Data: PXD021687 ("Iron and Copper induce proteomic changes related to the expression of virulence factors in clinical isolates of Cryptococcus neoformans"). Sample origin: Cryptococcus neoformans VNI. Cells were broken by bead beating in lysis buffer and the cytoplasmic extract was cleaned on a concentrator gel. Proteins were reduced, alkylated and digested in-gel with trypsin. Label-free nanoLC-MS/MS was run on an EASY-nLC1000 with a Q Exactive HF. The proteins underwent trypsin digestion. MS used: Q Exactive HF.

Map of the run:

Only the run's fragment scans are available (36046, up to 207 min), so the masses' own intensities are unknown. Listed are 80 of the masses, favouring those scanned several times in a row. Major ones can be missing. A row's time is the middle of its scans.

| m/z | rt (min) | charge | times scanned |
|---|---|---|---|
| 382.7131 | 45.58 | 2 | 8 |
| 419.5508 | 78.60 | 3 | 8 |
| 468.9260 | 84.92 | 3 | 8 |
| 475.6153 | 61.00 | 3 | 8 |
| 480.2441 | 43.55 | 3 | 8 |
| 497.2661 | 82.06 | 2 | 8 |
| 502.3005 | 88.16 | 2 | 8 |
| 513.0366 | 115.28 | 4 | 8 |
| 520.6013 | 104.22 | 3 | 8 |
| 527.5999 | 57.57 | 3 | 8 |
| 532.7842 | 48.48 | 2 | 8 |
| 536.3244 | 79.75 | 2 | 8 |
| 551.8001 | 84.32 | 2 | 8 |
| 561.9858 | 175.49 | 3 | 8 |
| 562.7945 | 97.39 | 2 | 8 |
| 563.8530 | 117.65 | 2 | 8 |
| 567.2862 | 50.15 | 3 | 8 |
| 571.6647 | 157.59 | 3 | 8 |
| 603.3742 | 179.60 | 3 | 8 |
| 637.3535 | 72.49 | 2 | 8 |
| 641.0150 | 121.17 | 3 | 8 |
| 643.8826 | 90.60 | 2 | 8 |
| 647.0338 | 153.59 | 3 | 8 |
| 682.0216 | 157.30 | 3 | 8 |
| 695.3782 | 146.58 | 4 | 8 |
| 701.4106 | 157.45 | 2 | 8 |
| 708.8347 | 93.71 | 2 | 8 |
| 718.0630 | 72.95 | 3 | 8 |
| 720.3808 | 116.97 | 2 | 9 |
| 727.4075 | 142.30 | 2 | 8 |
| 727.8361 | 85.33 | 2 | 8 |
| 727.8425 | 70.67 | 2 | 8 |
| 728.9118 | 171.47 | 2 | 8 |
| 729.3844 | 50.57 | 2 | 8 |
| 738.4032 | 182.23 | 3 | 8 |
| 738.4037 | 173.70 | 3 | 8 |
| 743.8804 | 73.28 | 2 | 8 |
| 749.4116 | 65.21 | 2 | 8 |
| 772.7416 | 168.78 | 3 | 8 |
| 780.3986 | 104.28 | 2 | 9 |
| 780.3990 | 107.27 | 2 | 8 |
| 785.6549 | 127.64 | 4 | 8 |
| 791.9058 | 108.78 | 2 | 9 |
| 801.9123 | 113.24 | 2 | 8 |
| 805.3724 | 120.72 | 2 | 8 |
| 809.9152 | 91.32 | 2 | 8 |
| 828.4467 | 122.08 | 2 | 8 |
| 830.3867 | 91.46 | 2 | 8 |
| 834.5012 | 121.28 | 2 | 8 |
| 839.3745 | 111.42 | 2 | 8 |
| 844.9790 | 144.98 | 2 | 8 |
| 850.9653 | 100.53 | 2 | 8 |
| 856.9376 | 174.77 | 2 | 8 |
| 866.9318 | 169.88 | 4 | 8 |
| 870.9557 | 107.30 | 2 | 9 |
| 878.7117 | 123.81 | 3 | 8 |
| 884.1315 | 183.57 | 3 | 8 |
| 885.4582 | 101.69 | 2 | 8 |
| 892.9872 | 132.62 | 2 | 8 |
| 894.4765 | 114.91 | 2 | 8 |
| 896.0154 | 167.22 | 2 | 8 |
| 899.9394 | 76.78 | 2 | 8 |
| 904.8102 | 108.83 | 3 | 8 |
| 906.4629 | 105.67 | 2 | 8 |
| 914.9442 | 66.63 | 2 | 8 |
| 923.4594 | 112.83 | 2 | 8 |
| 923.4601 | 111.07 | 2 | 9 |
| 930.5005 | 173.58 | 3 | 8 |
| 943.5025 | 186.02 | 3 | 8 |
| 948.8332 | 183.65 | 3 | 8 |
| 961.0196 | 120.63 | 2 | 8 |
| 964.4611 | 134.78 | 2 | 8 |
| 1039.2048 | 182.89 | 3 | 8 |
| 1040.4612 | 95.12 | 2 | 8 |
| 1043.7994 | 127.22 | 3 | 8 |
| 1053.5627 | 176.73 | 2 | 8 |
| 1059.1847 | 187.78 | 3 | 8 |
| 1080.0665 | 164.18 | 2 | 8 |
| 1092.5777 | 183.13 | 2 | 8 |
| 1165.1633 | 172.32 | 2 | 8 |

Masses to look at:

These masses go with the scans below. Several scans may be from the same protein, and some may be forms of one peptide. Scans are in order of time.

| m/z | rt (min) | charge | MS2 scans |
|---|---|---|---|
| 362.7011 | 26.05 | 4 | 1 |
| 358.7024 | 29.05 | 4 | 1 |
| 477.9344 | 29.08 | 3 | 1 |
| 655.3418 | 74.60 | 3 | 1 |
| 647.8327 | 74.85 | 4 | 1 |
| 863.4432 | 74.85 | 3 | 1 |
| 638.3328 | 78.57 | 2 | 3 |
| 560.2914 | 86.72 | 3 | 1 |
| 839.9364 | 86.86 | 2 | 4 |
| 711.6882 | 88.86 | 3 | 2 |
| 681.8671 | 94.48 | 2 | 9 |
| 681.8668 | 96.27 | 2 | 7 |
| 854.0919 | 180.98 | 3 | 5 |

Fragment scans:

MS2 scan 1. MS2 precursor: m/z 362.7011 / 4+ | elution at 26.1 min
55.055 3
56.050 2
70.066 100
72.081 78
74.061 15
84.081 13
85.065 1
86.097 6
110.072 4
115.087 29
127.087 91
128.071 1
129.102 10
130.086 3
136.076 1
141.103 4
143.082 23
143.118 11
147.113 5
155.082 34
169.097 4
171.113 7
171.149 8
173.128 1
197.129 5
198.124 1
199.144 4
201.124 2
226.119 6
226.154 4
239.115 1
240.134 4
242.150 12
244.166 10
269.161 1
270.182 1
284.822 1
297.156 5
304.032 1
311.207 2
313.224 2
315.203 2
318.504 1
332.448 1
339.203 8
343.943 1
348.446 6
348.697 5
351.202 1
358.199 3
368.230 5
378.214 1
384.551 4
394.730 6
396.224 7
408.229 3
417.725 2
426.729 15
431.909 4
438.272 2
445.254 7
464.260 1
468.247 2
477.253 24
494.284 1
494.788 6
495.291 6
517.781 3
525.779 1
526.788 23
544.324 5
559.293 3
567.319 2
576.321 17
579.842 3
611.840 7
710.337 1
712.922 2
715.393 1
Ranked matches: {"GPAAVVTHRPM(+15.99)APK": "almost certain"}
Protein: Transketolase (CNAG_03040, J9VM30)
Explained peaks: imm(P) (70.066); a(2) (127.087); imm(V) (72.081); b(2) (155.082); internal AA-28 (115.087); y(8)^2+ (477.253); internal AA (143.082); y(9)^2+ (526.788); y(10)^2+ (576.321); y(7)^2+ (426.729); y(1)^2+ (74.061); imm(K-17) (84.081); internal AAV (242.150); internal AV-28 (143.118); y(1)-18 (129.102); y(2) (244.166); internal VV-28 (171.149); internal PAAV (339.203); b(5) (396.224); b(9)^2+ (445.254); internal AV (171.113); y(11)^2+ (611.840); b(6) (495.291); y(13)^4+ (348.446); y(9)-64^2+ (494.788); b(3) (226.119); y(7)-64^2+ (394.730); y(13)^4+ M+1 (348.697); y(1) (147.113); a(5) (368.230); y(10)-64^2+ (544.324); b(4) (297.156); y(10)^3+ (384.551); internal PAA (240.134); internal PA (169.097); y(2)-18 (226.154); y(12)^3+ (431.909); internal PA-28 (141.103); imm(H) (110.072); internal VV (199.144); y(11)^3+ (408.229); y(6)^2+ (358.199); y(5) (559.293); y(11)-64^2+ (579.842); y(9)-18^2+ (517.781); y(1)-17 (130.086); internal PAAVV (438.272); y(3) (315.203); y(8)-18^2+ (468.247); y(10)-18^2+ (567.319); internal VT (201.124); y(13)^3+ (464.260); a(3) (198.124); internal AVV (270.182); a(4) (269.161); internal VT-28 (173.128); y(7)^3+ (284.822); y(6) (715.393); internal TH (239.115); y(8)^3+ (318.504); internal VTHR (494.284); b(5)-18 (378.214)

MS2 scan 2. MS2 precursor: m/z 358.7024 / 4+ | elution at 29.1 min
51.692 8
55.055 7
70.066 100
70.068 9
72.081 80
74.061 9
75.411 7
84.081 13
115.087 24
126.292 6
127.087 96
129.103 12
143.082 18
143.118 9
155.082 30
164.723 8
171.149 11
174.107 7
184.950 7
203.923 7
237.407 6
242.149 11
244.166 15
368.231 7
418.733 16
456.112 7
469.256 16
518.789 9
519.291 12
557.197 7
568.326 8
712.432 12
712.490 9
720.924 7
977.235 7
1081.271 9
Relative to scan 1, the neutral mass is about 15.99 Da lighter. Recurring here: scan 1's b(2), y(1)^2+ and y(2). Moved by the same mass, divided by the ion's charge: that scan's y(7)^2+ to 418.733, y(8)^2+ to 469.256, y(9)^2+ to 518.789, y(10)^2+ to 568.326.
Ranked matches: {"GPAAVVTHRPMAPK": "almost certain"}
Protein: Transketolase (CNAG_03040, J9VM30)
Explained peaks: imm(P) (70.066); a(2) (127.087); imm(V) (72.081); b(2) (155.082); internal AA-28 (115.087); internal AA (143.082); y(8)^2+ (469.256); y(7)^2+ (418.733); y(2) (244.166); imm(K-17) (84.081); y(1)-18 (129.103); internal AAV (242.149); y(9)^2+ (518.789); y(1)^2+ (74.061); y(10)^2+ (568.326)

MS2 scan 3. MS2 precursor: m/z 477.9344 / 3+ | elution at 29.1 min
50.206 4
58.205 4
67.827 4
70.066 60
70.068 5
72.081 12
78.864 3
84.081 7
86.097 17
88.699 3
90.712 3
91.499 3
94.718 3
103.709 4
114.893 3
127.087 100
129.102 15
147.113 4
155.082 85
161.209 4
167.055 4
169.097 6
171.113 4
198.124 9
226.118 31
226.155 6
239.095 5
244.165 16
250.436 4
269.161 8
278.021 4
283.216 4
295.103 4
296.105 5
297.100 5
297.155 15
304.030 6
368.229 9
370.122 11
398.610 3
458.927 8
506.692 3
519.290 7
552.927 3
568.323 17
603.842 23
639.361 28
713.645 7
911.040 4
The same neutral mass as scan 2, at another charge and at about the same time. Recurring here: scan 2's b(2), y(2) and y(10)^2+.
Ranked matches: {"GPAAVVTHRPMAPK": "highly likely"}
Protein: Transketolase (CNAG_03040, J9VM30)
Explained peaks: a(2) (127.087); b(2) (155.082); imm(P) (70.066); b(3) (226.118); y(12)^2+ (639.361); y(11)^2+ (603.842); y(10)^2+ (568.323); y(2) (244.165); b(4) (297.155); y(1)-18 (129.102); imm(V) (72.081); a(3) (198.124); y(13)^3+ (458.927); a(4) (269.161); imm(K-17) (84.081); internal PA (169.097); y(2)-18 (226.155); y(1) (147.113); internal AV (171.113)

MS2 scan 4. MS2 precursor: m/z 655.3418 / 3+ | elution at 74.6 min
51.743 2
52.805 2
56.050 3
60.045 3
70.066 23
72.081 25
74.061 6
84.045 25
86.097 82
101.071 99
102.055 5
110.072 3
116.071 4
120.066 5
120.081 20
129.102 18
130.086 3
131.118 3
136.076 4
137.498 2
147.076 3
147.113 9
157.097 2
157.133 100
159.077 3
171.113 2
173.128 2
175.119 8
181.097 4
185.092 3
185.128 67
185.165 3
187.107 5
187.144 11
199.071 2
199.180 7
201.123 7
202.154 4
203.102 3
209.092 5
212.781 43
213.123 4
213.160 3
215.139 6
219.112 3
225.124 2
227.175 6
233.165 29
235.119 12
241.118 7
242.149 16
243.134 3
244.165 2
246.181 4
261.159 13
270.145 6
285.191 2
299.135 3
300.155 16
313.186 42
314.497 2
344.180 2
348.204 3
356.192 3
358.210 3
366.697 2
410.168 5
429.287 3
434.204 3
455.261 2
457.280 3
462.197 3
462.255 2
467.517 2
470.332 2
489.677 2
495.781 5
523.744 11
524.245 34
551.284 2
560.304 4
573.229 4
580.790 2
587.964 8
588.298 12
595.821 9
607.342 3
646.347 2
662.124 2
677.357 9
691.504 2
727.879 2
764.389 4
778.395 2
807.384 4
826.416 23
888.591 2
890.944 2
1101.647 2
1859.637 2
Ranked matches: {"AIQPSNYAELLSGSTKER": "highly likely"}
Protein: Transketolase (CNAG_03040, J9VM30)
Explained peaks: a(2) (157.133); imm(Q) (101.071); imm(L/I) (86.097); b(2) (185.128); b(3) (313.186); imm(E-18) (84.045); imm(P) (70.066); y(15)^2+ (826.416); y(6) (677.357); y(11)^2+ (595.821); y(1) (175.119); imm(T) (74.061); imm(E) (102.055); y(9)^2+ (495.781); imm(Y) (136.076); y(7) (764.389); y(10)^2+ (560.304); internal PSNY (462.197); internal PSN (299.135); imm(S) (60.045); a(3) (285.191); y(15)^3+ (551.284)

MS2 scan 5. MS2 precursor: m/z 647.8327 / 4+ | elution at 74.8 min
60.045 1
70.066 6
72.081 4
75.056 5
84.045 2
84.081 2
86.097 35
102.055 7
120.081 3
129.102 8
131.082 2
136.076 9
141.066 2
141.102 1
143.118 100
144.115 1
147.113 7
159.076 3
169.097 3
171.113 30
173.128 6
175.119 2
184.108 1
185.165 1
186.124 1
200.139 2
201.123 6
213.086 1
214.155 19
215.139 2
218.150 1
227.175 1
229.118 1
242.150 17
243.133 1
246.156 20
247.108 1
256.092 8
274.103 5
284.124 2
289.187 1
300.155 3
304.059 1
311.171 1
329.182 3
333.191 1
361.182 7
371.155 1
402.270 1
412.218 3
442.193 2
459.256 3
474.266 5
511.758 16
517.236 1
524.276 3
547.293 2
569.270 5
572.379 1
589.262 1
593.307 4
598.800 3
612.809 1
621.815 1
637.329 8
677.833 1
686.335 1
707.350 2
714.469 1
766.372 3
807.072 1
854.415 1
Ranked matches: {"GIEGSPHAHDAIKVEPAIEYLDAR": "highly likely"}
Protein: Transketolase (CNAG_03040, J9VM30)
Explained peaks: a(2) (143.118); imm(L/I) (86.097); b(2) (171.113); y(2) (246.156); imm(Y) (136.076); y(5) (637.329); y(3) (361.182); imm(E) (102.055); internal VE-28 (201.123); imm(P) (70.066); y(4) (474.266); imm(V) (72.081); y(6) (766.372); internal PA (169.097); b(3) (300.155); y(9)^2+ (524.276); imm(K-17) (84.081); imm(E-18) (84.045); y(1) (175.119); internal IE-28 (215.139); internal VE (229.118); imm(S) (60.045); internal PA-28 (141.102); internal IE (243.133)
Probable co-eluting peptide: ASDPAFNPYWK [z=2] - y(1) (147.113); b(2) (159.076); b(3) (274.103); y(2) (333.191); b(4) (371.155); b(5) (442.193); b(6) (589.262); y(4) (593.307); y(5) (707.350); y(6) (854.415)

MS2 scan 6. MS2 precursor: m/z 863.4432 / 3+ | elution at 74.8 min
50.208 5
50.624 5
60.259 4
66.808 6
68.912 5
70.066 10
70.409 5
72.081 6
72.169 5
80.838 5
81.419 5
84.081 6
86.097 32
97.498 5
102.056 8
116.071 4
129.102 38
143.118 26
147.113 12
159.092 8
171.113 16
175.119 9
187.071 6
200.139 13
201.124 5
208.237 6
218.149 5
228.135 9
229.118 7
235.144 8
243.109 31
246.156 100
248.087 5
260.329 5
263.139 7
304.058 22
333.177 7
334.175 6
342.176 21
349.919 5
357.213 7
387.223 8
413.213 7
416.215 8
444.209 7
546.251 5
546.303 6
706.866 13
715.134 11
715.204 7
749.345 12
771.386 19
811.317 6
The same neutral mass as scan 5, in a different charge state and at about the same time. The peaks in common include that scan's b(2), y(1) and y(2).
Ranked matches: {"GIEGSPHAHDAIKVEPAIEYLDAR": "highly likely"}
Protein: Transketolase (CNAG_03040, J9VM30)
Explained peaks: y(2) (246.156); imm(L/I) (86.097); a(2) (143.118); b(15)^2+ (771.386); b(2) (171.113); b(14)^2+ (706.866); imm(P) (70.066); y(1) (175.119); imm(E) (102.056); a(5) (416.215); internal KVE (357.213); b(5) (444.209); internal VE (229.118); imm(K-17) (84.081); imm(V) (72.081); internal EG (187.071); internal VE-28 (201.124)

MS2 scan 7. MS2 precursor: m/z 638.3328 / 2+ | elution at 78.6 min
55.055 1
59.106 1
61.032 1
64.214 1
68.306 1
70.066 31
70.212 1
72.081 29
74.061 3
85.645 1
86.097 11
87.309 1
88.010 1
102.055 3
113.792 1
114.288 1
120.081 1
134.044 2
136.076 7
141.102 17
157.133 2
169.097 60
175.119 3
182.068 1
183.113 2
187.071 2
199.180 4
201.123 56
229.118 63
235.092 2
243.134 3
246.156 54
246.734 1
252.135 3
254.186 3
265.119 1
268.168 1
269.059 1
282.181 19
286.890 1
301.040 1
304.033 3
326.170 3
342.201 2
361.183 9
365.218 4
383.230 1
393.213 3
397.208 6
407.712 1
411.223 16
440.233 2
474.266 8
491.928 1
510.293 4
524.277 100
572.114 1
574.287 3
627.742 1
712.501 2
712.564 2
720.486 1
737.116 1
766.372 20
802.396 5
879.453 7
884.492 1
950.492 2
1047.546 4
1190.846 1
Relative to scan 5, the neutral mass is about 1312.65 Da lighter. Shared peaks include that scan's y(1), y(2), y(3), y(4), y(6) and y(9)^2+.
Ranked matches: {"VEPAIEYLDAR": "almost certain"}
Protein: Transketolase (CNAG_03040, J9VM30)
Explained peaks: y(9)^2+ (524.277); b(2) (229.118); internal PA (169.097); a(2) (201.123); y(2) (246.156); imm(P) (70.066); imm(V) (72.081); y(6) (766.372); internal PAI (282.181); internal PA-28 (141.102); internal EPAI (411.223); imm(L/I) (86.097); y(3) (361.183); y(4) (474.266); y(7) (879.453); imm(Y) (136.076); b(4) (397.208); b(7) (802.396); b(5) (510.293); y(9) (1047.546); internal IE (243.134); y(1) (175.119); internal PAIEY (574.287); imm(E) (102.055); b(3) (326.170); y(8) (950.492); y(7)^2+ (440.233); internal DA (187.071)

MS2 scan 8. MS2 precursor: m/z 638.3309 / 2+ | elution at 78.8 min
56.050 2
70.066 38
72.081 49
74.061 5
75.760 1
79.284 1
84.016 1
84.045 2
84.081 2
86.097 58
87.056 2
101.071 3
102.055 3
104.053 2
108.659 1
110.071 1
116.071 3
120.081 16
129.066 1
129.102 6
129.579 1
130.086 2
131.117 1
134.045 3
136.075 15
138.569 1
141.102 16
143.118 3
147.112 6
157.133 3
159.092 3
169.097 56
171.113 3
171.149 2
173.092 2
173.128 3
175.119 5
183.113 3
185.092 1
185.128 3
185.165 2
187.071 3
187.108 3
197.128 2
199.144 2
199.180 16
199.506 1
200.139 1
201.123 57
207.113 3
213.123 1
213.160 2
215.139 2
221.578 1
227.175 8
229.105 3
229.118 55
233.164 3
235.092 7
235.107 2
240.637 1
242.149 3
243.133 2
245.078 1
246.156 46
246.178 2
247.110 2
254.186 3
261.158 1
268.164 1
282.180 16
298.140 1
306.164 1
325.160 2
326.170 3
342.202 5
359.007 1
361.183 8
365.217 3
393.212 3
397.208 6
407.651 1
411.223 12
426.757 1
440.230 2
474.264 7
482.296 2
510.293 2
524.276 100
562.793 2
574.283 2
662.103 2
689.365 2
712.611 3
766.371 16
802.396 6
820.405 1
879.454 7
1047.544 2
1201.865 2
The same precursor as scan 7 and at about the same time. Shared peaks include scan 7's y(2), y(3), y(4), y(6), y(7), y(7)^2+, y(9) and y(9)^2+.
Ranked matches: {"VEPAIEYLDAR": "almost certain"}
Protein: Transketolase (CNAG_03040, J9VM30)
Explained peaks: y(9)^2+ (524.276); imm(L/I) (86.097); a(2) (201.123); internal PA (169.097); b(2) (229.118); imm(V) (72.081); y(2) (246.156); imm(P) (70.066); internal PA-28 (141.102); y(6) (766.371); internal PAI (282.180); imm(Y) (136.075); internal EPAI (411.223); y(3) (361.183); y(7) (879.454); y(4) (474.264); b(4) (397.208); b(7) (802.396); y(1) (175.119); b(3) (326.170); imm(E) (102.055); internal DA (187.071); internal AI (185.128); internal AI-28 (157.133); y(9) (1047.544); internal IE-28 (215.139); internal IE (243.133); internal PAIEY (574.283); b(5) (510.293); imm(E-18) (84.045); a(5) (482.296); y(7)^2+ (440.230); internal EPA (298.140)

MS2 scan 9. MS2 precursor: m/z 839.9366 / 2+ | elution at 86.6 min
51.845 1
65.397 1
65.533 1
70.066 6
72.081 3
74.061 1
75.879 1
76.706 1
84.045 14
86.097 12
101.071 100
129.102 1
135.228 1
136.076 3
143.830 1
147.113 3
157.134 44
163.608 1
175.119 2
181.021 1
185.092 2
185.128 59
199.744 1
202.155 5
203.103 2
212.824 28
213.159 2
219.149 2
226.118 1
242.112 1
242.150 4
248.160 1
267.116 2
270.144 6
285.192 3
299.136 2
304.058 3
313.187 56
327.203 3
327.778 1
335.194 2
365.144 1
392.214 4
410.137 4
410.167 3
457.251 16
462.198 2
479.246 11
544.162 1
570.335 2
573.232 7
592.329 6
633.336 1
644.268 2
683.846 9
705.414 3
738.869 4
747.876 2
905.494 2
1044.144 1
Compared with scan 4, this peptide measures about 285.14 Da lighter. Shared peaks include that scan's b(2) and b(3). Shifted by that mass, divided by the ion's charge: that scan's y(6) to 392.214 (y(4) here), y(7) to 479.246 (y(5) here), y(15)^2+ to 683.846 (y(13)^2+ here).
Ranked matches: {"AIQPSNYAELLSGSTK": "almost certain"}
Protein: Transketolase (CNAG_03040, J9VM30)
Explained peaks: imm(Q) (101.071); b(2) (185.128); b(3) (313.187); a(2) (157.134); imm(E-18) (84.045); imm(L/I) (86.097); y(5) (479.246); y(13)^2+ (683.846); imm(P) (70.066); y(6) (592.329); y(14)-18^2+ (738.869); y(4) (392.214); internal IQ (242.150); a(3) (285.192); y(7) (705.414); y(1) (147.113); imm(Y) (136.076); internal PSNY (462.198); y(14)^2+ (747.876); internal PS (185.092); y(9) (905.494); internal PSN (299.136); y(3) (335.194); y(1)-18 (129.102); internal QP (226.118); y(2) (248.160); internal SNY (365.144); imm(T) (74.061)

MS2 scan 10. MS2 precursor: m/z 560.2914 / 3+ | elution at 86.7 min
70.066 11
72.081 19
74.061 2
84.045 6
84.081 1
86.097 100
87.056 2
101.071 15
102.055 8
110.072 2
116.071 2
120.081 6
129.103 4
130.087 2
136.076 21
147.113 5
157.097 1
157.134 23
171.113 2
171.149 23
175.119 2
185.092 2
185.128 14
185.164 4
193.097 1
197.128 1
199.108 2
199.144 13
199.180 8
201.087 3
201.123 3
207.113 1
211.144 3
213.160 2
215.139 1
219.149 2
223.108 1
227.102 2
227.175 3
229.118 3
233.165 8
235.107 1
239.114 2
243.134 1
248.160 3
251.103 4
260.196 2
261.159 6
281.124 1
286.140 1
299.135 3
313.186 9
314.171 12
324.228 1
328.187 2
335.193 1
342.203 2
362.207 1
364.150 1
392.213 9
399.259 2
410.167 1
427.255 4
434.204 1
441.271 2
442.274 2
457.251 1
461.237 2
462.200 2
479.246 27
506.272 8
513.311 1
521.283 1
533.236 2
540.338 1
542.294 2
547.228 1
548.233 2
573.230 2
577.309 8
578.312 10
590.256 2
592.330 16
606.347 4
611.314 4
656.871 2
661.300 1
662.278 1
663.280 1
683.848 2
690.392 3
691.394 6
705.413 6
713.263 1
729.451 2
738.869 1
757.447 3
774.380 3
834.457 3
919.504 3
The same neutral mass as scan 9, at another charge and at about the same time. Recurring here: scan 9's y(1), y(2), y(3), y(4), y(5), y(6), y(7) and y(13)^2+.
Ranked matches: {"AIQPSNYAELLSGSTK": "almost certain"}
Protein: Transketolase (CNAG_03040, J9VM30)
Explained peaks: imm(L/I) (86.097); y(5) (479.246); a(2) (157.134); imm(Y) (136.076); y(6) (592.330); imm(Q) (101.071); b(2) (185.128); internal AEL (314.171); imm(P) (70.066); b(3) (313.186); y(4) (392.213); internal LL-28 (199.180); imm(E) (102.055); y(7) (705.413); imm(E-18) (84.045); y(1) (147.113); y(1)-18 (129.103); b(6) (611.314); internal AELL (427.255); internal LL (227.175); y(2) (248.160); b(7) (774.380); internal PSN (299.135); internal LS (201.123); internal AE (201.087); y(8) (834.457); y(13)^2+ (683.848); y(2)-17^2+ (116.071); internal PSNYA (533.236); internal PS (185.092); y(1)^2+ (74.061); y(5)-18 (461.237); imm(N) (87.056); internal PSNY (462.200); y(1)-17 (130.087); internal YA-28 (207.113); y(14)-18^2+ (738.869); internal YAE (364.150); internal EL (243.134); internal EL-28 (215.139); internal PS-28 (157.097); imm(K-17) (84.081); y(3) (335.193); internal PSN-18 (281.124); internal YA (235.107); internal PSNYAE (662.278)

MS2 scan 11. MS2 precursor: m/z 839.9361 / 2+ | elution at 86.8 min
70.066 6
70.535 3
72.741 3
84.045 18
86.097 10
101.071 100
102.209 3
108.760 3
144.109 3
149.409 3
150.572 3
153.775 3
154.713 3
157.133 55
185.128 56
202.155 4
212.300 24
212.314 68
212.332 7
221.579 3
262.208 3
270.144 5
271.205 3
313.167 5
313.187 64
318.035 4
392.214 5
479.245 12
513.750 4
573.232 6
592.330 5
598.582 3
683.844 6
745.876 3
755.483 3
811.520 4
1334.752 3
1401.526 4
The same precursor as scan 9 and at about the same time. The peaks in common include that scan's b(2), b(3), y(4), y(5), y(6) and y(13)^2+.
Ranked matches: {"AIQPSNYAELLSGSTK": "highly likely"}
Protein: Transketolase (CNAG_03040, J9VM30)
Explained peaks: imm(Q) (101.071); b(3) (313.187); b(2) (185.128); a(2) (157.133); imm(E-18) (84.045); y(5) (479.245); imm(L/I) (86.097); y(13)^2+ (683.844); imm(P) (70.066); y(6) (592.330); y(4) (392.214)

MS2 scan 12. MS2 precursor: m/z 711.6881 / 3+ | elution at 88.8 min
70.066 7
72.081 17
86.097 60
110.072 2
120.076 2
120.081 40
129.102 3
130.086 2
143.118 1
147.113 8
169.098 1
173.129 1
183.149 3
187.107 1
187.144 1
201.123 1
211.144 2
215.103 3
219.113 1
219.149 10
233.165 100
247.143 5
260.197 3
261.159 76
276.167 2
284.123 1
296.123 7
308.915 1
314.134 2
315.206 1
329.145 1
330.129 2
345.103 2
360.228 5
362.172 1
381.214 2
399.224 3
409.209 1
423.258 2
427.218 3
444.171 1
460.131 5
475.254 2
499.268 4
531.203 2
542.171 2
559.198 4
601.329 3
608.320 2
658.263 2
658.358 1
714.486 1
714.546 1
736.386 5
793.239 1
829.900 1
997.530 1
Ranked matches: {"LFVDDNDVTIAGHPSEYLK": "highly likely"}
Protein: Transketolase (CNAG_03040, J9VM30)
Explained peaks: a(2) (233.165); b(2) (261.159); imm(L/I) (86.097); imm(F) (120.081); imm(V) (72.081); internal FV-28 (219.149); y(1) (147.113); imm(P) (70.066); b(3) (360.228); y(6) (736.386); internal DDND (460.131); internal FV (247.143); y(1)-18 (129.102); y(2) (260.197); internal VD (215.103); internal DDN (345.103); y(3) (423.258); y(1)-17 (130.086); internal VDD (330.129); b(4) (475.254); imm(H) (110.072); y(11)^2+ (608.320); internal FVD (362.172); internal VDDN (444.171); y(15)^2+ (829.900); internal VT-28 (173.129); internal NDV (329.145); internal VT (201.123); internal VD-28 (187.107)
Probable co-eluting peptide: ESPLPADLPIDTR [z=2] - y(2) (276.167); b(3) (314.134); b(4) (427.218); y(5) (601.329); y(9) (997.530)

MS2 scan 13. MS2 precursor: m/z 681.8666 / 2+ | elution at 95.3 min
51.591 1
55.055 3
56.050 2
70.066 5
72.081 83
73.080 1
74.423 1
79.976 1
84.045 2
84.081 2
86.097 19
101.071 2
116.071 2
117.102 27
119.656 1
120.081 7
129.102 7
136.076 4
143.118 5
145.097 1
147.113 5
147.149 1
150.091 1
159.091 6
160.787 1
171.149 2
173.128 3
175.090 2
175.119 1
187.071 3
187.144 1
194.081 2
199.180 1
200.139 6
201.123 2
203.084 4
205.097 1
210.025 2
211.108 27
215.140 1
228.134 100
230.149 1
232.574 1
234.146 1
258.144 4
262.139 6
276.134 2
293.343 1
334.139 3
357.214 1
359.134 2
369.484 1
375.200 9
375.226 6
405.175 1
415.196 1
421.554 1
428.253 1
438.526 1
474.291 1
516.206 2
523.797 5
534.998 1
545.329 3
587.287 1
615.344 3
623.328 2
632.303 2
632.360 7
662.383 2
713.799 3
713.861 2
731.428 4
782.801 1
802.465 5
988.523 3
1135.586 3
Ranked matches: {"VQFGEAVSAVLDK": "almost certain"}
Protein: Transketolase (CNAG_03040, J9VM30)
Explained peaks: b(2) (228.134); imm(V) (72.081); b(2)-17 (211.108); imm(L/I) (86.097); b(3) (375.200); y(1)-18 (129.102); imm(F) (120.081); y(6) (632.360); y(3) (375.226); a(2) (200.139); y(2) (262.139); y(1) (147.113); y(8) (802.465); y(7) (731.428); internal AVS (258.144); internal FGE (334.139); y(5) (545.329); internal GE (187.071); y(12)-18^2+ (623.328); imm(Q) (101.071); imm(E-18) (84.045); imm(K-17) (84.081); b(6) (632.303); internal QF (276.134); y(4) (474.291); internal FG (205.097); internal FGEA (405.175); y(3)-18 (357.214); b(4)-17 (415.196)

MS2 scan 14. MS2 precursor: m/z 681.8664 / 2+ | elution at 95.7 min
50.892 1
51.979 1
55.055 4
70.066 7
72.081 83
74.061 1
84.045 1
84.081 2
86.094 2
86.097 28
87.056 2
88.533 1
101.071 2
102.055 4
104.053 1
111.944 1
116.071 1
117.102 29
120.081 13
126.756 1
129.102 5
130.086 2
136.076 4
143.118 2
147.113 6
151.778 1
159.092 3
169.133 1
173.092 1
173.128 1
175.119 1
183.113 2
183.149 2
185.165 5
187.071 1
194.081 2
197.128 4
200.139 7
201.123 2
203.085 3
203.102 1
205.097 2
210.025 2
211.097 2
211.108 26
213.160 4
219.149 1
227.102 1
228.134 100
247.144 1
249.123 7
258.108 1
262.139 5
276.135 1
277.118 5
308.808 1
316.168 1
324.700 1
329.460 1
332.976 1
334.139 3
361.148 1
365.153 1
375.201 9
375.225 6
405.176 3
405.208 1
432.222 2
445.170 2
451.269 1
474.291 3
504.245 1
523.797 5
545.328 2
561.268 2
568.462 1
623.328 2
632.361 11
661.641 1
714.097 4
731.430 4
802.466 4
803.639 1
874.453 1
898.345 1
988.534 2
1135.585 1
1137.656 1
The same precursor as scan 13 and at about the same time. Recurring here: that scan's y(1), y(2), y(3), y(4), y(5), y(6), y(7) and y(8).
Ranked matches: {"VQFGEAVSAVLDK": "almost certain"}
Protein: Transketolase (CNAG_03040, J9VM30)
Explained peaks: b(2) (228.134); imm(V) (72.081); imm(L/I) (86.097); b(2)-17 (211.108); imm(F) (120.081); y(6) (632.361); b(3) (375.201); a(2) (200.139); y(3) (375.225); y(1) (147.113); internal VL-28 (185.165); y(2) (262.139); y(1)-18 (129.102); internal VL (213.160); imm(E) (102.055); y(8) (802.466); y(7) (731.430); y(4) (474.291); internal FGE (334.139); internal FGEA (405.176); b(5) (561.268); internal FG (205.097); imm(K-17) (84.081); y(12)-18^2+ (623.328); b(4) (432.222); y(1)-17 (130.086); y(5) (545.328); y(10) (988.534); imm(Q) (101.071); imm(E-18) (84.045); internal GE (187.071); y(11) (1135.585); internal QF (276.135); internal GEA (258.108)

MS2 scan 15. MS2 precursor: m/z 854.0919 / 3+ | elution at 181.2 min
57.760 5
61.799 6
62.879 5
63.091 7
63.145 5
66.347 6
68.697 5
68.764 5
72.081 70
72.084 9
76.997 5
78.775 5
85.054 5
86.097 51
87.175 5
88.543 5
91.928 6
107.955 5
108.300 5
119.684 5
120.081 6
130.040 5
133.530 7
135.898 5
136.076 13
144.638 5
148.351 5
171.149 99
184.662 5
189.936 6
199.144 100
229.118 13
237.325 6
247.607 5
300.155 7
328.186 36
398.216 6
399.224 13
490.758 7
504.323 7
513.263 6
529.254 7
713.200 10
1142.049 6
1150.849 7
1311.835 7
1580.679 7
Ranked matches: {"VVEANGEELDSLYSAIVEIMNHK": "highly likely"}
Protein: Transketolase (CNAG_03040, J9VM30)
Explained peaks: b(2) (199.144); a(2) (171.149); imm(V) (72.081); imm(L/I) (86.097); b(3) (328.186); internal VE (229.118); b(4) (399.224); imm(Y) (136.076); y(4) (529.254); internal VEA (300.155); y(3) (398.216); b(5) (513.263)

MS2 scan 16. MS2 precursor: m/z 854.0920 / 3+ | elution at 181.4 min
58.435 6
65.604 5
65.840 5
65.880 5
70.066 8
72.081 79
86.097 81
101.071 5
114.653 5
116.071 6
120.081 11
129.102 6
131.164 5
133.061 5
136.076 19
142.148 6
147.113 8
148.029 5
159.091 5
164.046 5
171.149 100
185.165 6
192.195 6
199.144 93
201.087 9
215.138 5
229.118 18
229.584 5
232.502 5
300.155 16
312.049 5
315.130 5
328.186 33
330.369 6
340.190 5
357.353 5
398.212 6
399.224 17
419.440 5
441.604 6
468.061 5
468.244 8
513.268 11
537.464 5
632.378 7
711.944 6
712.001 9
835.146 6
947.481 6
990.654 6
The same precursor as scan 15 and at about the same time. Shared peaks include that scan's b(2), b(3), b(4), b(5) and y(3).
Ranked matches: {"VVEANGEELDSLYSAIVEIMNHK": "highly likely"}
Protein: Transketolase (CNAG_03040, J9VM30)
Explained peaks: a(2) (171.149); b(2) (199.144); imm(L/I) (86.097); imm(V) (72.081); b(3) (328.186); imm(Y) (136.076); internal VE (229.118); b(4) (399.224); internal VEA (300.155); b(5) (513.268); internal EA (201.087); y(1) (147.113); y(3) (398.212); y(1)-18 (129.102); internal EAN (315.130)

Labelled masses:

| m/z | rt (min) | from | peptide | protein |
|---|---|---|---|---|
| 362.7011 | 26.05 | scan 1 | GPAAVVTHRPM(+15.99)APK | Transketolase (J9VM30) |
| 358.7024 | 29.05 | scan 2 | GPAAVVTHRPMAPK | Transketolase (J9VM30) |
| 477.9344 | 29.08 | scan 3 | GPAAVVTHRPMAPK | Transketolase (J9VM30) |
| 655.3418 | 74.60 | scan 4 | AIQPSNYAELLSGSTKER | Transketolase (J9VM30) |
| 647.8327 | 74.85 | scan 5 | GIEGSPHAHDAIKVEPAIEYLDAR | Transketolase (J9VM30) |
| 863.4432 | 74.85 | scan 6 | GIEGSPHAHDAIKVEPAIEYLDAR | Transketolase (J9VM30) |
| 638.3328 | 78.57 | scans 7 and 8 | VEPAIEYLDAR | Transketolase (J9VM30) |
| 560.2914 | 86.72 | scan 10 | AIQPSNYAELLSGSTK | Transketolase (J9VM30) |
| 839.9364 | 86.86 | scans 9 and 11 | AIQPSNYAELLSGSTK | Transketolase (J9VM30) |
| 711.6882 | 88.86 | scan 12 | LFVDDNDVTIAGHPSEYLK | Transketolase (J9VM30) |
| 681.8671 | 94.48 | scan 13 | VQFGEAVSAVLDK | Transketolase (J9VM30) |
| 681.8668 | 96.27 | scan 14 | VQFGEAVSAVLDK | Transketolase (J9VM30) |
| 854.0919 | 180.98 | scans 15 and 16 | VVEANGEELDSLYSAIVEIMNHK | Transketolase (J9VM30) |

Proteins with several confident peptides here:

- Scans 1, 2, 3, 4, 5, 6, 7, 8, 9, 10, 11, 12, 13, 14, 15 and 16: 8 peptides of Transketolase (CNAG_03040, J9VM30). These scans cover residues 203-221, 236-272, 275-298, 308-325 and 330-342 of its 646 residues.